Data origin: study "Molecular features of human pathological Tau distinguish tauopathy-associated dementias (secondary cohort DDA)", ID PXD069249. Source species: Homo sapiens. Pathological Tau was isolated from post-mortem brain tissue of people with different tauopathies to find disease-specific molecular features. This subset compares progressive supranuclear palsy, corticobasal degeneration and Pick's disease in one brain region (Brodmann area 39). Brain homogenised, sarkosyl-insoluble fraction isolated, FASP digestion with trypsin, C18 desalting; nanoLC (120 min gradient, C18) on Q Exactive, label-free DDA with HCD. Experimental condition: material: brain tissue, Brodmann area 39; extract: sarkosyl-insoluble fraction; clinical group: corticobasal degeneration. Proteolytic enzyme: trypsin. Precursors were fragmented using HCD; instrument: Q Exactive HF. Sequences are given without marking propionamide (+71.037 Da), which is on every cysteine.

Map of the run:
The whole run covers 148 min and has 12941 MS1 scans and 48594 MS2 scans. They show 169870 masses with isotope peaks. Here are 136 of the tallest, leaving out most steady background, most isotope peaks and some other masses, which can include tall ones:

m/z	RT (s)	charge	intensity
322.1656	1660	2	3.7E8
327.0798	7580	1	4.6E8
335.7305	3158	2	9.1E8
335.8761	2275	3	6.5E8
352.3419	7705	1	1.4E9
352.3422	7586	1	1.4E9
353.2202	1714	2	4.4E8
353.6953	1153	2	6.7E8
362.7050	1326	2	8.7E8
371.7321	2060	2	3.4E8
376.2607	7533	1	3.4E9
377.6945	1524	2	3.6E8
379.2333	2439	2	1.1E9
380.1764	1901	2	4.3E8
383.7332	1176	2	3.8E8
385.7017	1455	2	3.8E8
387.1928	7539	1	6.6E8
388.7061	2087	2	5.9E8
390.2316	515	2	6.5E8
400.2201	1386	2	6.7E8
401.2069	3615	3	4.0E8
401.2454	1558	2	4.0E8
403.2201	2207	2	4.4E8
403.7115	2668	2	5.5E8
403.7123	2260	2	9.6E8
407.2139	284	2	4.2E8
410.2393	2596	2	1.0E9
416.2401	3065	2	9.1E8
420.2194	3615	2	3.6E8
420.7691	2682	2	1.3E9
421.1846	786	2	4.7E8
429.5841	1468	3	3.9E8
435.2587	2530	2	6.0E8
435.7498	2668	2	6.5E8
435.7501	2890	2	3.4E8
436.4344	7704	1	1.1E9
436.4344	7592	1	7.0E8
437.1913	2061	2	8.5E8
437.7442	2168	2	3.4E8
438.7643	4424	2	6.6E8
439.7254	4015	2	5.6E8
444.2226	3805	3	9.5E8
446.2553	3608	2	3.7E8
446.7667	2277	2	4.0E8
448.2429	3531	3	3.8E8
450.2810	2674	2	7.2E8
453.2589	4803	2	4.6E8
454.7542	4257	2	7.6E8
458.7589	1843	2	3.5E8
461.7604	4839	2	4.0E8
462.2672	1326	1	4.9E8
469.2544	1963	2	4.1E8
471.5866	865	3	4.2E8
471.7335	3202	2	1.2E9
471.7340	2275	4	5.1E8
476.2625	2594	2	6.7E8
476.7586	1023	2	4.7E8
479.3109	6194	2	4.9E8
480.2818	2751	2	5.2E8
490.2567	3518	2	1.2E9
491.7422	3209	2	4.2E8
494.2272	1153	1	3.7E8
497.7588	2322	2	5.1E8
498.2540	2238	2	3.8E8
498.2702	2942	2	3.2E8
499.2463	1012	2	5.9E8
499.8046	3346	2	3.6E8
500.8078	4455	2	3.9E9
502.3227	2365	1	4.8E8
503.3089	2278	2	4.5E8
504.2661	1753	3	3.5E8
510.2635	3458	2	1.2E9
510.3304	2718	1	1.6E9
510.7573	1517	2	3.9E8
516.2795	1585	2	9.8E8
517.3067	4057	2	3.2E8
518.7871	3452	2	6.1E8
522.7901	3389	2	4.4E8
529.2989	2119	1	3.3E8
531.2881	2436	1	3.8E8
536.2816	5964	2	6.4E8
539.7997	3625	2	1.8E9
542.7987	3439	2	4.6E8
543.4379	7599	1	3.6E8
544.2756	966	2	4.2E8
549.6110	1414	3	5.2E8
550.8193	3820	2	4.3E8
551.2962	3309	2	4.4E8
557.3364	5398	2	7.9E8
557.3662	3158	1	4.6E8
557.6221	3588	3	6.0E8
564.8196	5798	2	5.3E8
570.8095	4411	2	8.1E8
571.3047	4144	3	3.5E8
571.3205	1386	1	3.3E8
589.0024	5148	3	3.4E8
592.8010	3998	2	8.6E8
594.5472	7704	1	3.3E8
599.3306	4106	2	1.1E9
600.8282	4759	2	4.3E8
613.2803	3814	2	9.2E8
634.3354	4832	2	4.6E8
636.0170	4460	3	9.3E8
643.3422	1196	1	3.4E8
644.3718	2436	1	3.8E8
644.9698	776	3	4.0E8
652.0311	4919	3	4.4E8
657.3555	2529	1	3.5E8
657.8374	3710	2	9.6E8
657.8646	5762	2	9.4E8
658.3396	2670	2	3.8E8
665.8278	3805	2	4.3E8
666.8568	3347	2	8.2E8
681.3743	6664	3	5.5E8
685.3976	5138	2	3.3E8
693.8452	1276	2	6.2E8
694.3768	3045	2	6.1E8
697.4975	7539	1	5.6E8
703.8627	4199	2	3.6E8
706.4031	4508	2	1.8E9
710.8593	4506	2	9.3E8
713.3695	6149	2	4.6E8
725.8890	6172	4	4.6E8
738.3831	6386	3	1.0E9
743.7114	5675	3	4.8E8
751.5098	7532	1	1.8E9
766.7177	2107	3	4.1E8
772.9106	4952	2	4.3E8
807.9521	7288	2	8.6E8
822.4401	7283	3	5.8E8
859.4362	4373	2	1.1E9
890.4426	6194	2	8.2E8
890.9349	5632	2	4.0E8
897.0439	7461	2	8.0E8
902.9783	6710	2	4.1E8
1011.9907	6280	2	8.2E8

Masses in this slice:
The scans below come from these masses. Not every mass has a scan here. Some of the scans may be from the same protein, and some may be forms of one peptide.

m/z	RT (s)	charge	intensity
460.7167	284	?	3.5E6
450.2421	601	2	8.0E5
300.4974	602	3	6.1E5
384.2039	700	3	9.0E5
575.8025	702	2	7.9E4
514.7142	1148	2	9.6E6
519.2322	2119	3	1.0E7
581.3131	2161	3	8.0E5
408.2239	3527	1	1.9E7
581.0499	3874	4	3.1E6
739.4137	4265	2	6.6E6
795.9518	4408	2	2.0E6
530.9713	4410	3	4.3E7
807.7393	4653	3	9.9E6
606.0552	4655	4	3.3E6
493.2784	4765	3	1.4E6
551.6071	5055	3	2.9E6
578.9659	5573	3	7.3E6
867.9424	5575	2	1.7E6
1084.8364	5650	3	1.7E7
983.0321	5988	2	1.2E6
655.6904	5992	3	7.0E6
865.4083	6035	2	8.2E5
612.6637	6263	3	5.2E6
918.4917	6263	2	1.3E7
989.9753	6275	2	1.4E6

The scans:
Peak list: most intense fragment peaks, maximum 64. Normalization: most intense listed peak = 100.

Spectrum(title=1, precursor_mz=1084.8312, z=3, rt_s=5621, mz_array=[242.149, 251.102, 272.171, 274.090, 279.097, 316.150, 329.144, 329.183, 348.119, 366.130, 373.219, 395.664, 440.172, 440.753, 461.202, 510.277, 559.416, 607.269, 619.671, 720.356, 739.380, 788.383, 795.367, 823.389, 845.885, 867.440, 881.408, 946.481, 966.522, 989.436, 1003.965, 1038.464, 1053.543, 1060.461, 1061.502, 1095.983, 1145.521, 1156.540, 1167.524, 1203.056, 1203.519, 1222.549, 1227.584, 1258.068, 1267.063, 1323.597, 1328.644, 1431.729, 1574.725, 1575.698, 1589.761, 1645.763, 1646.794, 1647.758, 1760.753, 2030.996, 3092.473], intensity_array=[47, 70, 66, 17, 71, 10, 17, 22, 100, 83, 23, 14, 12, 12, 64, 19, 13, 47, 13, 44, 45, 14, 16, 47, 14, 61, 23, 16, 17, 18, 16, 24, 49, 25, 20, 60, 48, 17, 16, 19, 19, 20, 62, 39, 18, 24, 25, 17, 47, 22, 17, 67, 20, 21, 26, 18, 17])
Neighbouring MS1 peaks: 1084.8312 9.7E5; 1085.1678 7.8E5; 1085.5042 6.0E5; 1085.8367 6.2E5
First choice: DYSLQIQN[Deamidated]VDVTDDGPYTCSVQTQHTPR 0.90 / DYSLQIQ[Deamidated]NVDVTDDGPYTCSVQTQHTPR 0.10
Positional isomers that this scan does not fully resolve.
Matched peaks (top candidate): b3-H2O+ at 348.119; b3+ at 366.130; b2+ at 279.097; a2+ at 251.102; y14+ at 1645.763; y2+ at 272.171; b4-H2O+ at 461.202; y10+ at 1227.584; y7+ at 867.440; y19++ at 1095.983; y9+ at 1053.543; y20++ at 1145.521; int. LQ at 242.149; b5+ at 607.269; y14++ at 823.389; y6+ at 739.380; b6+ at 720.356; y22-H2O++ at 1258.068; y11+ at 1328.644; y23++ at 1323.597; y18++ at 1038.464; y3+ at 373.219; int. SLQ at 329.183; y4+ at 510.277; y22++ at 1267.063; y8+ at 966.522; int. DVT at 316.150

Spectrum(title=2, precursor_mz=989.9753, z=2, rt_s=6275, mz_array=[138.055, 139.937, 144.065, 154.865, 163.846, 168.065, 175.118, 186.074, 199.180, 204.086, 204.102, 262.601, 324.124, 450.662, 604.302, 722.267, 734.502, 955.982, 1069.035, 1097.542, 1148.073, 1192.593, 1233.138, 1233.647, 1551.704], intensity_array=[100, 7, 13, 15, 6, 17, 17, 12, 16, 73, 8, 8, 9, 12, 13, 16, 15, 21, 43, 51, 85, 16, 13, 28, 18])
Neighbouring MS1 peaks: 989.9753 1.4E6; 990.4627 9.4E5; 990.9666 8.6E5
First choice: no confident match

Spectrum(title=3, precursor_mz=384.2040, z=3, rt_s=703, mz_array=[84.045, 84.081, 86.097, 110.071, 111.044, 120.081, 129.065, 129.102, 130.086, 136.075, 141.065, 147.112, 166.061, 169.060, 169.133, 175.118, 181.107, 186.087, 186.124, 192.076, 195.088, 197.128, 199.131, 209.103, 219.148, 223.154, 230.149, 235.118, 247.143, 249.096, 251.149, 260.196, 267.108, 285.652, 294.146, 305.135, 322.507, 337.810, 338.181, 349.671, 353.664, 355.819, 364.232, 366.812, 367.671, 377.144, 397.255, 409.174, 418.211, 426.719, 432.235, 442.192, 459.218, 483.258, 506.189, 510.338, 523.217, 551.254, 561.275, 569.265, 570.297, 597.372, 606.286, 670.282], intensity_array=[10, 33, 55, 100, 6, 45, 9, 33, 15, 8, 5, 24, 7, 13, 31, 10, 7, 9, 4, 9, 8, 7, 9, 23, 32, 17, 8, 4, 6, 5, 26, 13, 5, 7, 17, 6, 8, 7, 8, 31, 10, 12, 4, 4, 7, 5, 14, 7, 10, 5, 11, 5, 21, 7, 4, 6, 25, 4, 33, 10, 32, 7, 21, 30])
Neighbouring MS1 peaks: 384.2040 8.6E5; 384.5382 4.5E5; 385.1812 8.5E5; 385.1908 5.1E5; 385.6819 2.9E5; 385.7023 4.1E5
First choice: GQHGSSSLHIK 0.99
Matched peaks: immonium H at 110.071; immonium L/I at 86.097; y1-H2O+ at 129.102; immonium K-NH3 at 84.081; y1+ at 147.112; y1-NH3+ at 130.086; y3+ at 397.255; b2-NH3+ at 169.060; y2+ at 260.196; immonium Q-NH3 at 84.045; b2+ at 186.087; y3++ at 199.131; y9+++ at 322.507; int. SLH at 338.181; y5+ at 597.372; y9++ at 483.258; y4+ at 510.338; b3-H2O+ at 305.135; int. LHI at 364.232

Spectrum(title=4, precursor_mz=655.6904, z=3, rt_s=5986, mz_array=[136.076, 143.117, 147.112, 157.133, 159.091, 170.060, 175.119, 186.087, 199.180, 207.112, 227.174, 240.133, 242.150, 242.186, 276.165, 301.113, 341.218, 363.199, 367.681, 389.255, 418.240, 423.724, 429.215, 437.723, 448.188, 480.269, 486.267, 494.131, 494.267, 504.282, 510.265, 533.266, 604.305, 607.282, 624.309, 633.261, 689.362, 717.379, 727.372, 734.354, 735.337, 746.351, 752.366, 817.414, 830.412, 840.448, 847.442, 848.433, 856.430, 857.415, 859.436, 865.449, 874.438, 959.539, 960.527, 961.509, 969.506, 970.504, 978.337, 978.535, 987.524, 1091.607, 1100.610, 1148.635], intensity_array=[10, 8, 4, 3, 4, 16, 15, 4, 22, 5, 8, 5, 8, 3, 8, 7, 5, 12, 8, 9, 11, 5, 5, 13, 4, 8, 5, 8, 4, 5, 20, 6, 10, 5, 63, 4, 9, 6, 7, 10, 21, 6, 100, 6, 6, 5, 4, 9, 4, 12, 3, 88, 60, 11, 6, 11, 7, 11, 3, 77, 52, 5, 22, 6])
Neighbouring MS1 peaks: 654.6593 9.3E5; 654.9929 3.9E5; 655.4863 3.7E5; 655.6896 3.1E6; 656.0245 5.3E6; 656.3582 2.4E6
First choice: KLFN[Deamidated]GQQGIIIQNFSTR 0.98
Matched peaks: y6+ at 752.366; y7+ at 865.449; y8+ at 978.535; y5+ at 624.309; b8+ at 874.438; b9+ at 987.524; b10+ at 1100.610; int. II-CO at 199.180; y6-NH3+ at 735.337; y4+ at 510.265; y1+ at 175.119; b8++ at 437.723; y3+ at 363.199; b8-NH3+ at 857.415; y8-NH3+ at 961.509; b9-NH3+ at 970.504; y6-H2O+ at 734.354; b3+ at 389.255; y7-NH3+ at 848.433; b6+ at 689.362; y2+ at 276.165; y6-H2O++ at 367.681; int. IQ at 242.150; int. II at 227.174; int. N[Deamidated]GQ at 301.113; b9-H2O+ at 969.506; b7+ at 817.414; y8-H2O+ at 960.527; y10+ at 1148.635; y5-NH3+ at 607.282; y9+ at 1091.607; b4-H2O+ at 486.267; b4+ at 504.282; b8-NH3++ at 429.215; b8-H2O+ at 856.430; y7-H2O+ at 847.442; int. GQ at 186.087; b9++ at 494.267; b2+ at 242.186

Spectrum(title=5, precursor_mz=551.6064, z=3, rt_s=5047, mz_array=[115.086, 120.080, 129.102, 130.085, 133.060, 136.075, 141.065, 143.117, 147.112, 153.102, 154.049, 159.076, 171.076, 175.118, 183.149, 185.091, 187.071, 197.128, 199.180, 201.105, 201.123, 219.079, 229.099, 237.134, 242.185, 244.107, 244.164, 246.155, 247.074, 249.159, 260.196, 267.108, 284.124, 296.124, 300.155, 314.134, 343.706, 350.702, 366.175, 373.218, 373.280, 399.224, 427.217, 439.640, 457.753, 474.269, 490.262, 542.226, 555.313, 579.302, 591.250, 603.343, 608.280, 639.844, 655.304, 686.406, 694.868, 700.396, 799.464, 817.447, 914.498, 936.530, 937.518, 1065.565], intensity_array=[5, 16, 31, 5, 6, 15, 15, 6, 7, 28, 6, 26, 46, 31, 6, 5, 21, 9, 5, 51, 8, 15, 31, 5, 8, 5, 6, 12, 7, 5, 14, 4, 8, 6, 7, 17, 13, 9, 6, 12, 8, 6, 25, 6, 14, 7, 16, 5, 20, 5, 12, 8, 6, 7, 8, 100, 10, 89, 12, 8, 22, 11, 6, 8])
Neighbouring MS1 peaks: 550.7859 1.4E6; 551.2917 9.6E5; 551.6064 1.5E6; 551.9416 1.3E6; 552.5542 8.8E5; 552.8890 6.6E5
First choice: N[Deamidated]MQNVEHVPLSLDR 0.98
Matched peaks: y6+ at 700.396; y1+ at 175.118; y4+ at 490.262; a2+ at 219.079; y7+ at 799.464; y8+ at 936.530; y12-H2O++ at 694.868; y6++ at 350.702; y5+ at 603.343; y9+ at 1065.565; y11++ at 639.844; b2+ at 247.074; int. VEH at 366.175

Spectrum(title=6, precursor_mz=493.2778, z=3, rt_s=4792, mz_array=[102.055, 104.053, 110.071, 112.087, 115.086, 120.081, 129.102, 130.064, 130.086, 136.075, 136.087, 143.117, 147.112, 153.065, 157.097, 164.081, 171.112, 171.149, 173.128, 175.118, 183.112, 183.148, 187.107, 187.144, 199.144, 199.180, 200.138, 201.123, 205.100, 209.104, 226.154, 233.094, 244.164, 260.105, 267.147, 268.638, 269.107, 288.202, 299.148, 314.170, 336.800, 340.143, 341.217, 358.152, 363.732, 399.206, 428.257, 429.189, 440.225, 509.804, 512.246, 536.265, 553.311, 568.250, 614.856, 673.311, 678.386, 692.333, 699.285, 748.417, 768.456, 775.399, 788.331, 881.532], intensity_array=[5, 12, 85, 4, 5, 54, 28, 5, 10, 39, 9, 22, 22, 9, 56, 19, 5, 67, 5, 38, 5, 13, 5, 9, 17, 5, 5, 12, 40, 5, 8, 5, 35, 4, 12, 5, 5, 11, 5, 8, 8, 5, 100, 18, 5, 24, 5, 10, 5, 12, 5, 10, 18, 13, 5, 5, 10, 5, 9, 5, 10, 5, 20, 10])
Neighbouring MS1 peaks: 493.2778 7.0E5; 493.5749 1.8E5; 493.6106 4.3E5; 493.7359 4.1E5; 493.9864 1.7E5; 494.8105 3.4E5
First choice: TMQVHLTVQVPPK 0.99
Matched peaks: y3+ at 341.217; immonium H at 110.071; a2+ at 205.100; y2+ at 244.164; y1-H2O+ at 129.102; y1+ at 147.112; y9++ at 509.804; immonium M at 104.053; y7+ at 768.456; y1-NH3+ at 130.086; y2-H2O+ at 226.154; y11-NH3++ at 614.856; y3++ at 171.112; b2+ at 233.094

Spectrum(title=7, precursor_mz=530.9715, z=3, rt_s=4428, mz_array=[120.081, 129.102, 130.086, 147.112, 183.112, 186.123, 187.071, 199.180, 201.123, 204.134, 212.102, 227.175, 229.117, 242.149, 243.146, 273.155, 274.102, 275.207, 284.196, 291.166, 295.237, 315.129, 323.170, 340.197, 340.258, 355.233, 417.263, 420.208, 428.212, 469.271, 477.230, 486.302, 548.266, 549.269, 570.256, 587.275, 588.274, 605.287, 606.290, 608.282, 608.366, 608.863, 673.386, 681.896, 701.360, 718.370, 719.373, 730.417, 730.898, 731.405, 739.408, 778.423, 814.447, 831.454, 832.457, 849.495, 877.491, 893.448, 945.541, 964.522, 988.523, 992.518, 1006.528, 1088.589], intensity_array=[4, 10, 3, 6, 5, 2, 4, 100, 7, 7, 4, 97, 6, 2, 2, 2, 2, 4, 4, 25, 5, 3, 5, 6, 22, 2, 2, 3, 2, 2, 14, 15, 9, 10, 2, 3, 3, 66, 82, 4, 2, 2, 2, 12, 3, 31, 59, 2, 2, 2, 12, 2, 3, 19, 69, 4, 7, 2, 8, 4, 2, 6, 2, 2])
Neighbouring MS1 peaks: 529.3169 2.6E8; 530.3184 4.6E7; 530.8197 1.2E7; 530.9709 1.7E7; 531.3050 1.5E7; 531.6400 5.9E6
First choice: LDFLRPYTVPNKK 0.99
Matched peaks: y7-NH3+ at 832.457; y4+ at 486.302; y11++ at 681.896; y12++ at 739.408; y1-H2O+ at 129.102; a2+ at 201.123; y1+ at 147.112; b2+ at 229.117; immonium F at 120.081; y2+ at 275.207; y1-NH3+ at 130.086; y10++ isotope at 608.863; y4-NH3+ at 469.271; y12-NH3++ isotope at 731.405; y11-NH3++ at 673.386; y12-NH3++ at 730.898; y10++ at 608.366; b8-H2O+ at 988.523; b8+ at 1006.528

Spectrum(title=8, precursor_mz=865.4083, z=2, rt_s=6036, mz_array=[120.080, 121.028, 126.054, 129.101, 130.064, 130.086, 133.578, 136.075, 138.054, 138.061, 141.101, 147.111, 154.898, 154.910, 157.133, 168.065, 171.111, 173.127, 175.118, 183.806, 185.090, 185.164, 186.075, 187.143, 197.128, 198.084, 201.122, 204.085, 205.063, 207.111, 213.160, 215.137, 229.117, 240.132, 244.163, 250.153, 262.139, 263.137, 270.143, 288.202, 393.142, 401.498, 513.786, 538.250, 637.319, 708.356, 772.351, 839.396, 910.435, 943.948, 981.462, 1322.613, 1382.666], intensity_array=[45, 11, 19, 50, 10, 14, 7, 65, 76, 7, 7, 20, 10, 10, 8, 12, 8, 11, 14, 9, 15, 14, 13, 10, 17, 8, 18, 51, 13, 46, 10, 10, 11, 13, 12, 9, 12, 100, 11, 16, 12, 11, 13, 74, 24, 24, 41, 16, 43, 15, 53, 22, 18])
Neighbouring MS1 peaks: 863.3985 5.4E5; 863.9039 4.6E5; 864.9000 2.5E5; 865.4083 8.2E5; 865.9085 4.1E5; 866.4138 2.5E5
First choice: VTM[Oxidation]GSGSLAAMAVFEDK 0.99
Matched peaks: y4+ at 538.250; y9+ at 981.462; y1-H2O+ at 129.101; immonium F at 120.080; y8+ at 910.435; y5+ at 637.319; y6+ at 708.356; y1+ at 147.111; y14+ at 1382.666; b2+ at 201.122; y7+ at 839.396; y1-NH3+ at 130.086; int. TM[Oxidation]GS at 393.142; y2+ at 262.139; a2+ at 173.127

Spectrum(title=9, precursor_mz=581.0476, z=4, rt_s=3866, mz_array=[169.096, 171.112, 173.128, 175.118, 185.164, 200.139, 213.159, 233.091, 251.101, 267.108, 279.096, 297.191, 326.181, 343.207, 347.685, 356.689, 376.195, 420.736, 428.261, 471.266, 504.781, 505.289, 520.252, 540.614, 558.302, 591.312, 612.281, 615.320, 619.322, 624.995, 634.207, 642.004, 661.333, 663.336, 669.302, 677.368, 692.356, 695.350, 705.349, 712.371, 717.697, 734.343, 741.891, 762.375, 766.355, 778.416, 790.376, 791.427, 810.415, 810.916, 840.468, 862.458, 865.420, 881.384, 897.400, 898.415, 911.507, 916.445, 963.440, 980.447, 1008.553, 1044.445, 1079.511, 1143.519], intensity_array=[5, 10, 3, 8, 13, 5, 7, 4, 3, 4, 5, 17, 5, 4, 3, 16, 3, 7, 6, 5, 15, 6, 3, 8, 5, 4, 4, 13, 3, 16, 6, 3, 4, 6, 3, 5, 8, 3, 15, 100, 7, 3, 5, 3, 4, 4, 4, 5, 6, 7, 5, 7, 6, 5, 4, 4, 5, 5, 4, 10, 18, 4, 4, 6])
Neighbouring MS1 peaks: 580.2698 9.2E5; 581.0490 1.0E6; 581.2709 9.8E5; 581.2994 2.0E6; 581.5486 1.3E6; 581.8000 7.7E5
First choice: GLYDGPVHEVM[Oxidation]VPAKPGSGAPAR 0.99
Matched peaks: y8+ at 712.371; y11+ at 1008.553; int. PAK at 297.191; y8++ at 356.689; y19+++ at 624.995; y11++ at 504.781; y7+ at 615.320; b2+ at 171.112; y1+ at 175.118; y16+++ at 540.614; y16++ isotope at 810.916; y9++ at 420.736; y21+++ at 717.697; y16++ at 810.415; y20+++ at 663.336; y10+ at 911.507; int. AK at 200.139; y6+ at 558.302; y14++ at 677.368; y5+ at 471.266; y15++ at 741.891; int. YD at 279.096; int. PA at 169.096; y9+ at 840.468; y3-NH3+ at 326.181; y3+ at 343.207; y16-CH4SO++ at 778.416; int. HE at 267.108; y13-NH3++ at 619.322; y8-NH3+ at 695.350; y8-H2O++ at 347.685; int. YD-CO at 251.101

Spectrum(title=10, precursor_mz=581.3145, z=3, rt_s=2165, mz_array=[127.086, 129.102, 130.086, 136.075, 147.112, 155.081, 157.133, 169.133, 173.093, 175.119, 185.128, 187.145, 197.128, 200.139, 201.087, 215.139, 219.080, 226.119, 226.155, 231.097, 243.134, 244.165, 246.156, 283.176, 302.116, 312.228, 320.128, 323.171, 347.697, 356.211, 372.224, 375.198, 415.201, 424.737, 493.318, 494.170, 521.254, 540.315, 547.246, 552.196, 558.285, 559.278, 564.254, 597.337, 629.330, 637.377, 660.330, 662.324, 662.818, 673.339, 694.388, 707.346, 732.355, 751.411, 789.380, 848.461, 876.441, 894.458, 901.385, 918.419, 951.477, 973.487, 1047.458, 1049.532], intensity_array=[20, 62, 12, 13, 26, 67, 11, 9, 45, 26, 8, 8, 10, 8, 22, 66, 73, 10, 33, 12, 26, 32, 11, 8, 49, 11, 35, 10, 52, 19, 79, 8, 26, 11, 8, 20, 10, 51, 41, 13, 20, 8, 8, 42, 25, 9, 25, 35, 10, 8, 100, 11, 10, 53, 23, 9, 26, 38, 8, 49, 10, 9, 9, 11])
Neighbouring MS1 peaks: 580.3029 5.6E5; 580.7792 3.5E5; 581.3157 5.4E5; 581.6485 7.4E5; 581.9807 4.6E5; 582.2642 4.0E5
First choice: EAGPKPLGSGPGPGPAPGAK 0.90
Matched peaks: y8+ at 694.388; y4+ at 372.224; y1-H2O+ at 129.102; y9+ at 751.411; y8++ at 347.697; y6+ at 540.315; a2+ at 173.093; y7+ at 597.337; b10+ at 894.458; y1+ at 147.112; b2+ at 201.087; y1-NH3+ at 130.086; y13+ at 1049.532; y10++ at 424.737; int. PGPA at 323.171; int. AGP at 226.119; y10+ at 848.461; int. GPK at 283.176; y2-H2O+ at 200.139

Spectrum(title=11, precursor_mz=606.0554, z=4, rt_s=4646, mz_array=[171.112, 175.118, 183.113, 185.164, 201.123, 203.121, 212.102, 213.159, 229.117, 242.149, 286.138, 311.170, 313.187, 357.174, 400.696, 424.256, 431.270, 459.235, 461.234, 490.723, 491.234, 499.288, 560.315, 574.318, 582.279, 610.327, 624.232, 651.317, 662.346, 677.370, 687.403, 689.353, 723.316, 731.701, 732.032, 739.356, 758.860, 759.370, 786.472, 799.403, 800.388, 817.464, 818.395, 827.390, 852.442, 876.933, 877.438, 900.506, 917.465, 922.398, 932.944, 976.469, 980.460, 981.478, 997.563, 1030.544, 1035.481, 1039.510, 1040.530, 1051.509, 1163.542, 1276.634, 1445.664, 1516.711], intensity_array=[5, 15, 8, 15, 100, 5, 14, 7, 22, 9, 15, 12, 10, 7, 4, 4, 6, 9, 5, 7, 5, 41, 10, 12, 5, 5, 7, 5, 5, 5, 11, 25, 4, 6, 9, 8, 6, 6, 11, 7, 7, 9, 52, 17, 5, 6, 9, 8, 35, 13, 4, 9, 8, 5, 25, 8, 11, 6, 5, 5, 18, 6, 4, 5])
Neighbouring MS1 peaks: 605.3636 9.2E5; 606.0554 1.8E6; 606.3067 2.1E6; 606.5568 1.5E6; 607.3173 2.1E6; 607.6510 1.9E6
First choice: DLGALAQVHAENGDIVEEEQKR 0.99
Matched peaks: a2+ at 201.123; y6+ at 818.395; y7+ at 917.465; y5+ at 689.353; b2+ at 229.117; y14++ at 827.390; b3+ at 286.138; y1+ at 175.118; y4+ at 560.315; int. LAQ at 313.187; y20+++ isotope at 732.032; y15++ isotope at 877.438; int. LGA at 242.149; y17++ at 976.469; y7++ at 459.235; y8+ at 1030.544; y6-H2O+ at 800.388; b4+ at 357.174; y3+ at 431.270; b13+ at 1276.634; y15++ at 876.933; y13++ at 758.860; y20+++ at 731.701; y13+ at 1516.711; int. LG at 171.112; y17+++ at 651.317; y12+ at 1445.664; y6-H2O++ at 400.696
Looks chimeric with: IVPNVLLEQGK (2+, m/z 605.36): b2+ at 213.159; b4+ at 424.256; y4+ at 461.234; y5+ at 574.318; y6+ at 687.403; y7+ at 786.472; y8+ at 900.506; y9+ at 997.563

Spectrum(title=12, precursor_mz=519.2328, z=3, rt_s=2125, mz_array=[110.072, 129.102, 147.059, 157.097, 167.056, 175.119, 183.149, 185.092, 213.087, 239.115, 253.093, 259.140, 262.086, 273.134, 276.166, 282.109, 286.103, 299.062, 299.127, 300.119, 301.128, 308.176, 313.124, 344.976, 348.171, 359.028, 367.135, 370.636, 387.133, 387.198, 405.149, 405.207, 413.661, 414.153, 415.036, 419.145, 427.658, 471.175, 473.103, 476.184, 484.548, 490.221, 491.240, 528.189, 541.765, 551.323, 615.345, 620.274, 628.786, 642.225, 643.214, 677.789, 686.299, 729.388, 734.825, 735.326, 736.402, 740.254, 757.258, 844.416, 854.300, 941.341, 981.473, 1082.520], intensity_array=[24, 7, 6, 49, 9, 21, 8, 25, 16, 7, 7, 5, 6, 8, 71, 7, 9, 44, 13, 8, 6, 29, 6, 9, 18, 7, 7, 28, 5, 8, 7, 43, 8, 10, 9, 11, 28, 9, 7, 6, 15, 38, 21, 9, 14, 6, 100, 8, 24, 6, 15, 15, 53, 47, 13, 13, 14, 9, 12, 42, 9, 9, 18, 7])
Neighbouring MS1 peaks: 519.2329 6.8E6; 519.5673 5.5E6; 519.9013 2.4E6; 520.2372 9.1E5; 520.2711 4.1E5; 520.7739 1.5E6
First choice: SPDCTHDNPLETR 0.99
Matched peaks: y5+ at 615.345; y2+ at 276.166; y11++ at 686.299; a2+ at 157.097; y6+ at 729.388; y3+ at 405.207; y7+ at 844.416; y12+++ at 490.221; y5++ at 308.176; b2+ at 185.092; immonium H at 110.072; y10++ at 628.786; y1+ at 175.119; y8++ at 491.240; y8+ at 981.473; int. PD at 213.087; y11-NH3++ at 677.789; y9++ at 541.765; y12++ isotope at 735.326; y12++ at 734.825; b7++ at 414.153; b8++ at 471.175; int. DCTH at 528.189; b8+ at 941.341; b3+ at 300.119; y10-NH3++ at 620.274; y3-H2O+ at 387.198; b7-H2O++ at 405.149; y9+ at 1082.520; b3-H2O+ at 282.109; int. TH at 239.115; int. HD at 253.093; int. HDN at 367.135; int. PDC at 387.133; y2-NH3+ at 259.140

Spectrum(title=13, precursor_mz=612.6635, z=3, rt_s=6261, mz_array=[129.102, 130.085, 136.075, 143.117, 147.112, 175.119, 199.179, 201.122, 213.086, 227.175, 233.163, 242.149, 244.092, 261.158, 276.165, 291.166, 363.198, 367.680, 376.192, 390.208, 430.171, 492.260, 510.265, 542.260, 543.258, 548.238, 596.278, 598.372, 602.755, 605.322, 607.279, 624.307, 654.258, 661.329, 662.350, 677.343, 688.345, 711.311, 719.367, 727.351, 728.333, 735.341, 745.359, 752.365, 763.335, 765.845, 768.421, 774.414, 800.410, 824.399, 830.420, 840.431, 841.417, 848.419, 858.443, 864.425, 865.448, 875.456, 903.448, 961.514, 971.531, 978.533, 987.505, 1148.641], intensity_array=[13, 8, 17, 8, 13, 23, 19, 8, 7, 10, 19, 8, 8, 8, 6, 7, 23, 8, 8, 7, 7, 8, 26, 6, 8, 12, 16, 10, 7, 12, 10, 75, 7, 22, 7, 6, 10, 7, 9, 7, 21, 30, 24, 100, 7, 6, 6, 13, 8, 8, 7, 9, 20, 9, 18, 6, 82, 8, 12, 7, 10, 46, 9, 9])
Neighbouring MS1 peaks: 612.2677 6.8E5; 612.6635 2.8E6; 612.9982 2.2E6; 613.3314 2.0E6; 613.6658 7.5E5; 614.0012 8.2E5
Compared with scan 4, the neutral mass is about 129.08 Da lighter. Recurring here: that scan's y2+, y3+, y4+, y5+, y6+, y7+, y8+ and y10+. Shifted by that mass: scan 4's b7+ to 688.345 (b6+ here), b8+ to 745.359 (b7+ here), b9+ to 858.443 (b8+ here), b10+ to 971.531 (b9+ here).
First choice: LFNGQQGIIIQNFSTR 0.99
Matched peaks: y6+ at 752.365; y7+ at 865.448; y5+ at 624.307; y8+ at 978.533; y6-NH3+ at 735.341; y4+ at 510.265; b7+ at 745.359; y3+ at 363.198; y1+ at 175.119; b7-NH3+ at 728.333; b8-NH3+ at 841.417; int. II-CO at 199.179; a2+ at 233.163; b8+ at 858.443; b9+ at 971.531; y5-NH3+ at 607.279; b6+ at 688.345; int. II at 227.175; y10+ at 1148.641; y7-NH3+ at 848.419; b8-H2O+ at 840.431; int. IQ at 242.149; y6-H2O++ at 367.680; b2+ at 261.158; b5-NH3+ at 543.258; b7-H2O+ at 727.351; y8-NH3+ at 961.514; y2+ at 276.165

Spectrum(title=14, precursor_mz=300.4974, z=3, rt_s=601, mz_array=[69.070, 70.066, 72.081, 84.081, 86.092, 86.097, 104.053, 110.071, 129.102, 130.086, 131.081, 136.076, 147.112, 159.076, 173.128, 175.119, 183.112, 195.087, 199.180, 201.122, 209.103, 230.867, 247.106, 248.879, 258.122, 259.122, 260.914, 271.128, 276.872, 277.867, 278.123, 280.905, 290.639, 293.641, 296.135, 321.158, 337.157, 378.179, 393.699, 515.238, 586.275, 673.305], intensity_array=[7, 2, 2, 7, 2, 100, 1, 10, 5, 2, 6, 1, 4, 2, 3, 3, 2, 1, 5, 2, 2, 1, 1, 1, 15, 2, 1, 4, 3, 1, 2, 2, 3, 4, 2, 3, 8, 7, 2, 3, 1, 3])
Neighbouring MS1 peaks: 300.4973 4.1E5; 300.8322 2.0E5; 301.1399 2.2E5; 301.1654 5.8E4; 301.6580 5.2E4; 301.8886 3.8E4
First choice: IISAHGCK 0.99
Matched peaks: immonium L/I at 86.097; y4++ at 258.122; immonium H at 110.071; y6++ at 337.157; immonium K-NH3 at 84.081; y3+ at 378.179; int. SA-CO at 131.081; a2+ at 199.180; y1-H2O+ at 129.102; y5++ at 293.641; y1+ at 147.112; int. IS-CO at 173.128; y4+ at 515.238; y6+ at 673.305; y2+ at 321.158; int. IS-H2O at 183.112; int. SA at 159.076; y1-NH3+ at 130.086; int. SAH at 296.135; y7++ at 393.699; int. IS at 201.122; int. SAH-H2O at 278.123; int. AH at 209.103; y5+ at 586.275; int. HG at 195.087

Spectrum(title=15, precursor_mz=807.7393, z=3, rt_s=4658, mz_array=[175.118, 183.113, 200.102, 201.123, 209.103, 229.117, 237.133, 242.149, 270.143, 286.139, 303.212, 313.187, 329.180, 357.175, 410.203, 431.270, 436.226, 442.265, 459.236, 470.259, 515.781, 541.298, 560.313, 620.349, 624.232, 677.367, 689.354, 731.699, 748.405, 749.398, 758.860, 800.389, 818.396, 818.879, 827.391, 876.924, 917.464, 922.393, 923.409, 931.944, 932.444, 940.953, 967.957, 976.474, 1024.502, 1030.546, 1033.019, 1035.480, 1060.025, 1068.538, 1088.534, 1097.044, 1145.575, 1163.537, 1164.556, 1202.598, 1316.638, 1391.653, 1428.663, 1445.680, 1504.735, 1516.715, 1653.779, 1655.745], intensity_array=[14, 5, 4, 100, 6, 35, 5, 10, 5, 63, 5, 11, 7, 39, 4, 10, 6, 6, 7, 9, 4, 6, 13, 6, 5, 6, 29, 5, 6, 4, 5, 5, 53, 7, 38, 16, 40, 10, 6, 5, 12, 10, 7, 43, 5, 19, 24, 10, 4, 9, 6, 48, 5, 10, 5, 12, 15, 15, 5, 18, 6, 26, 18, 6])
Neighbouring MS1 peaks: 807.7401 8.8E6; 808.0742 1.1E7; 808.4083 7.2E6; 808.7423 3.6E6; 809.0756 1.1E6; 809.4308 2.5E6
Same neutral mass as scan 11, at another charge and at about the same time. Shared peaks include scan 11's y8+, y12+, y13+, y13++, y14++, y15++, y17++ and y20+++.
First choice: DLGALAQVHAENGDIVEEEQKR 0.99
Matched peaks: a2+ at 201.123; b3+ at 286.139; y6+ at 818.396; y20++ at 1097.044; y17++ at 976.474; y7+ at 917.464; b4+ at 357.175; y14++ at 827.391; b2+ at 229.117; y5+ at 689.354; y13+ at 1516.715; y18++ at 1033.019; y8+ at 1030.546; y14+ at 1653.779; y12+ at 1445.680; y15++ at 876.924; y11+ at 1316.638; b14+ at 1391.653; y1+ at 175.118; y4+ at 560.313; y10+ at 1202.598; y16-NH3++ at 932.444; int. LAQ at 313.187; y16++ at 940.953; y3+ at 431.270; int. LGA at 242.149; b5+ at 470.259; y19++ at 1068.538; y14-NH3++ at 818.879; y17-NH3++ at 967.957; y7++ at 459.236; a4+ at 329.180; b11-NH3+ at 1088.534; b6+ at 541.298; b15+ at 1504.735; a5+ at 442.265; int. HA at 209.103; int. AQVH at 436.226; y20+++ at 731.699; int. VH at 237.133; y9+ at 1145.575; y12-NH3+ at 1428.663; y13++ at 758.860; y16-H2O++ at 931.944; y18-NH3++ at 1024.502; y2+ at 303.212; y6-H2O+ at 800.389; y19-NH3++ at 1060.025; y8++ at 515.781; int. AQ at 200.102

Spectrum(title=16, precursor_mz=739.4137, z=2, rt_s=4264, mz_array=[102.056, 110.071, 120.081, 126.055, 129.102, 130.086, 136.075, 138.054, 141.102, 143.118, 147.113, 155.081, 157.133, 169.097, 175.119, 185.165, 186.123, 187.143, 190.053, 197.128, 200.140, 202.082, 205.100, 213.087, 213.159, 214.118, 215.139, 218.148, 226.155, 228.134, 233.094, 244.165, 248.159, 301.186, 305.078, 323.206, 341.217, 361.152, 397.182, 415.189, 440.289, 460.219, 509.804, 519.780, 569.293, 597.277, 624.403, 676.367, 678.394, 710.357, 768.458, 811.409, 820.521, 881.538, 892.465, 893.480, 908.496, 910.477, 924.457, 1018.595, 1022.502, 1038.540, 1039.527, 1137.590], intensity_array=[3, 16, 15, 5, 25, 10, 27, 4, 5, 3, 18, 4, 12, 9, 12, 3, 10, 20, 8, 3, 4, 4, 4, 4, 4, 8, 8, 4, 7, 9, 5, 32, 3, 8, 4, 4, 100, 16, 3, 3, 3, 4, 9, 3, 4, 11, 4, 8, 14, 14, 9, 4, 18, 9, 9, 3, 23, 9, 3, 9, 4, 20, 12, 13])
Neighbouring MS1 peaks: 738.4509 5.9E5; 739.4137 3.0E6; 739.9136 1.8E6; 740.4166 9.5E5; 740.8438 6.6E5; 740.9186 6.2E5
Same neutral mass as scan 6, at another charge, but 9 min earlier. Recurring here: scan 6's b2+, y1+, y2+, y3+, y7+ and y9++.
First choice: TMQVHLTVQVPPK 0.99
Matched peaks: y3+ at 341.217; y2+ at 244.165; y1-H2O+ at 129.102; int. LT-CO at 187.143; b9+ at 1038.540; y1+ at 147.113; immonium H at 110.071; b3+ at 361.152; b6+ at 710.357; b10+ at 1137.590; b5+ at 597.277; y1-NH3+ at 130.086; y8+ at 881.538; y7+ at 768.458; y9+ at 1018.595; int. QV at 228.134; b8-H2O+ at 892.465; b8+ at 910.477; y9++ at 509.804; int. LT at 215.139; y2-H2O+ at 226.155; b2+ at 233.094; b7+ at 811.409; b4+ at 460.219; a2+ at 205.100; y3-H2O+ at 323.206; int. QV-CO at 200.140; int. VP at 197.128; b9++ at 519.780; y4+ at 440.289

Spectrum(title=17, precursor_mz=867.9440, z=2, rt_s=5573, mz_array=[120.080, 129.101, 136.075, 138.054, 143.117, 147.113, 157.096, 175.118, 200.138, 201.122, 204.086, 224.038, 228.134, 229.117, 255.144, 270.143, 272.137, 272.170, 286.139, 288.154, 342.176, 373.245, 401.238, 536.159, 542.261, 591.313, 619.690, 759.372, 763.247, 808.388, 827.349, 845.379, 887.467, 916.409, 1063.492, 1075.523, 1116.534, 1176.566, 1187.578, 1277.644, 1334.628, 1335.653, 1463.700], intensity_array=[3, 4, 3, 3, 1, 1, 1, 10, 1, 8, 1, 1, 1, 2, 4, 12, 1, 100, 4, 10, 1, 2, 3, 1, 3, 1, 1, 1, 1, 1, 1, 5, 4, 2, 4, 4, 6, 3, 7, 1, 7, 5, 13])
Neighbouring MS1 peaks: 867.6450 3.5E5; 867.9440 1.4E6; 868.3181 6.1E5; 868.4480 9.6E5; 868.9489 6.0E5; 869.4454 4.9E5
First choice: SSIIFAGGDKWSVDPR 0.99
Matched peaks: y2+ at 272.170; b14+ at 1463.700; b3-H2O+ at 270.143; y1+ at 175.118; b3+ at 288.154; int. SI at 201.122; y12+ at 1334.628; y11+ at 1187.578; y10+ at 1116.534; y7+ at 887.467; y2-NH3+ at 255.144; b4+ at 401.238; immonium F at 120.080; a4+ at 373.245; y6+ at 759.372

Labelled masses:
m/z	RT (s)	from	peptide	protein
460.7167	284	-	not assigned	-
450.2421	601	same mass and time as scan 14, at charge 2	IISAHGCK	ATP1A3
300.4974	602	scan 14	IISAHGCK	ATP1A3
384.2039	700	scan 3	GQHGSSSLHIK	NCAM2
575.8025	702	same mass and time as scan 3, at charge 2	GQHGSSSLHIK	NCAM2
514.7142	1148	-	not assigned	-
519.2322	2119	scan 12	SPDCTHDNPLETR	ATP1A3
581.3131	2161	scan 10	EAGPKPLGSGPGPGPAPGAK	BSN
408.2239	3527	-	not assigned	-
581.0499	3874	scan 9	GLYDGPVHEVM[Oxidation]VPAKPGSGAPAR	DPYSL4
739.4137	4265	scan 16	TMQVHLTVQVPPK	NEGR1
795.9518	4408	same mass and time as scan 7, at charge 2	LDFLRPYTVPNKK	PSMB7
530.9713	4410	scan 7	LDFLRPYTVPNKK	PSMB7
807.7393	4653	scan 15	DLGALAQVHAENGDIVEEEQKR	DPYSL4
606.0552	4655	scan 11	DLGALAQVHAENGDIVEEEQKR	DPYSL4
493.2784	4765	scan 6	TMQVHLTVQVPPK	NEGR1
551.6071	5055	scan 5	N[Deamidated]MQNVEHVPLSLDR	PSMB1
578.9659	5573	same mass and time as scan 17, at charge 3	SSIIFAGGDKWSVDPR	NEGR1
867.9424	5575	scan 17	SSIIFAGGDKWSVDPR	NEGR1
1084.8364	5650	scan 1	DYSLQIQN[Deamidated]VDVTDDGPYTCSVQTQHTPR (site uncertain)	NEGR1
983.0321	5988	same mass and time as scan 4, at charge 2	KLFN[Deamidated]GQQGIIIQNFSTR	NEGR1
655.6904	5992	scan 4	KLFN[Deamidated]GQQGIIIQNFSTR	NEGR1
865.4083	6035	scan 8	VTM[Oxidation]GSGSLAAMAVFEDK	PSMB7
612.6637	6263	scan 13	LFNGQQGIIIQNFSTR	NEGR1
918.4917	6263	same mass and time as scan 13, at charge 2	LFNGQQGIIIQNFSTR	NEGR1
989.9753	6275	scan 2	not assigned	-

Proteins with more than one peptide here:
- Scans 1, 4, 6, 13, 16 and 17: 5 peptides of Neuronal growth regulator 1 (NEGR1, Q7Z3B1). These scans cover residues 75-90, 100-140 and 263-279 of its 354 residues.
- Scans 7 and 8: 2 peptides of Proteasome subunit beta type-7 (PSMB7, Q99436). These scans cover residues 168-184 and 226-238 of its 277 residues.
- Scans 9, 11 and 15: 2 peptides of Dihydropyrimidinase-related protein 4 (DPYSL4, O14531). These scans cover residues 190-211 and 497-519 of its 572 residues.
- Scans 12 and 14: 2 peptides of Sodium/potassium-transporting ATPase subunit alpha-3 (ATP1A3, P13637). These scans cover residues 195-202 and 218-230 of its 1013 residues.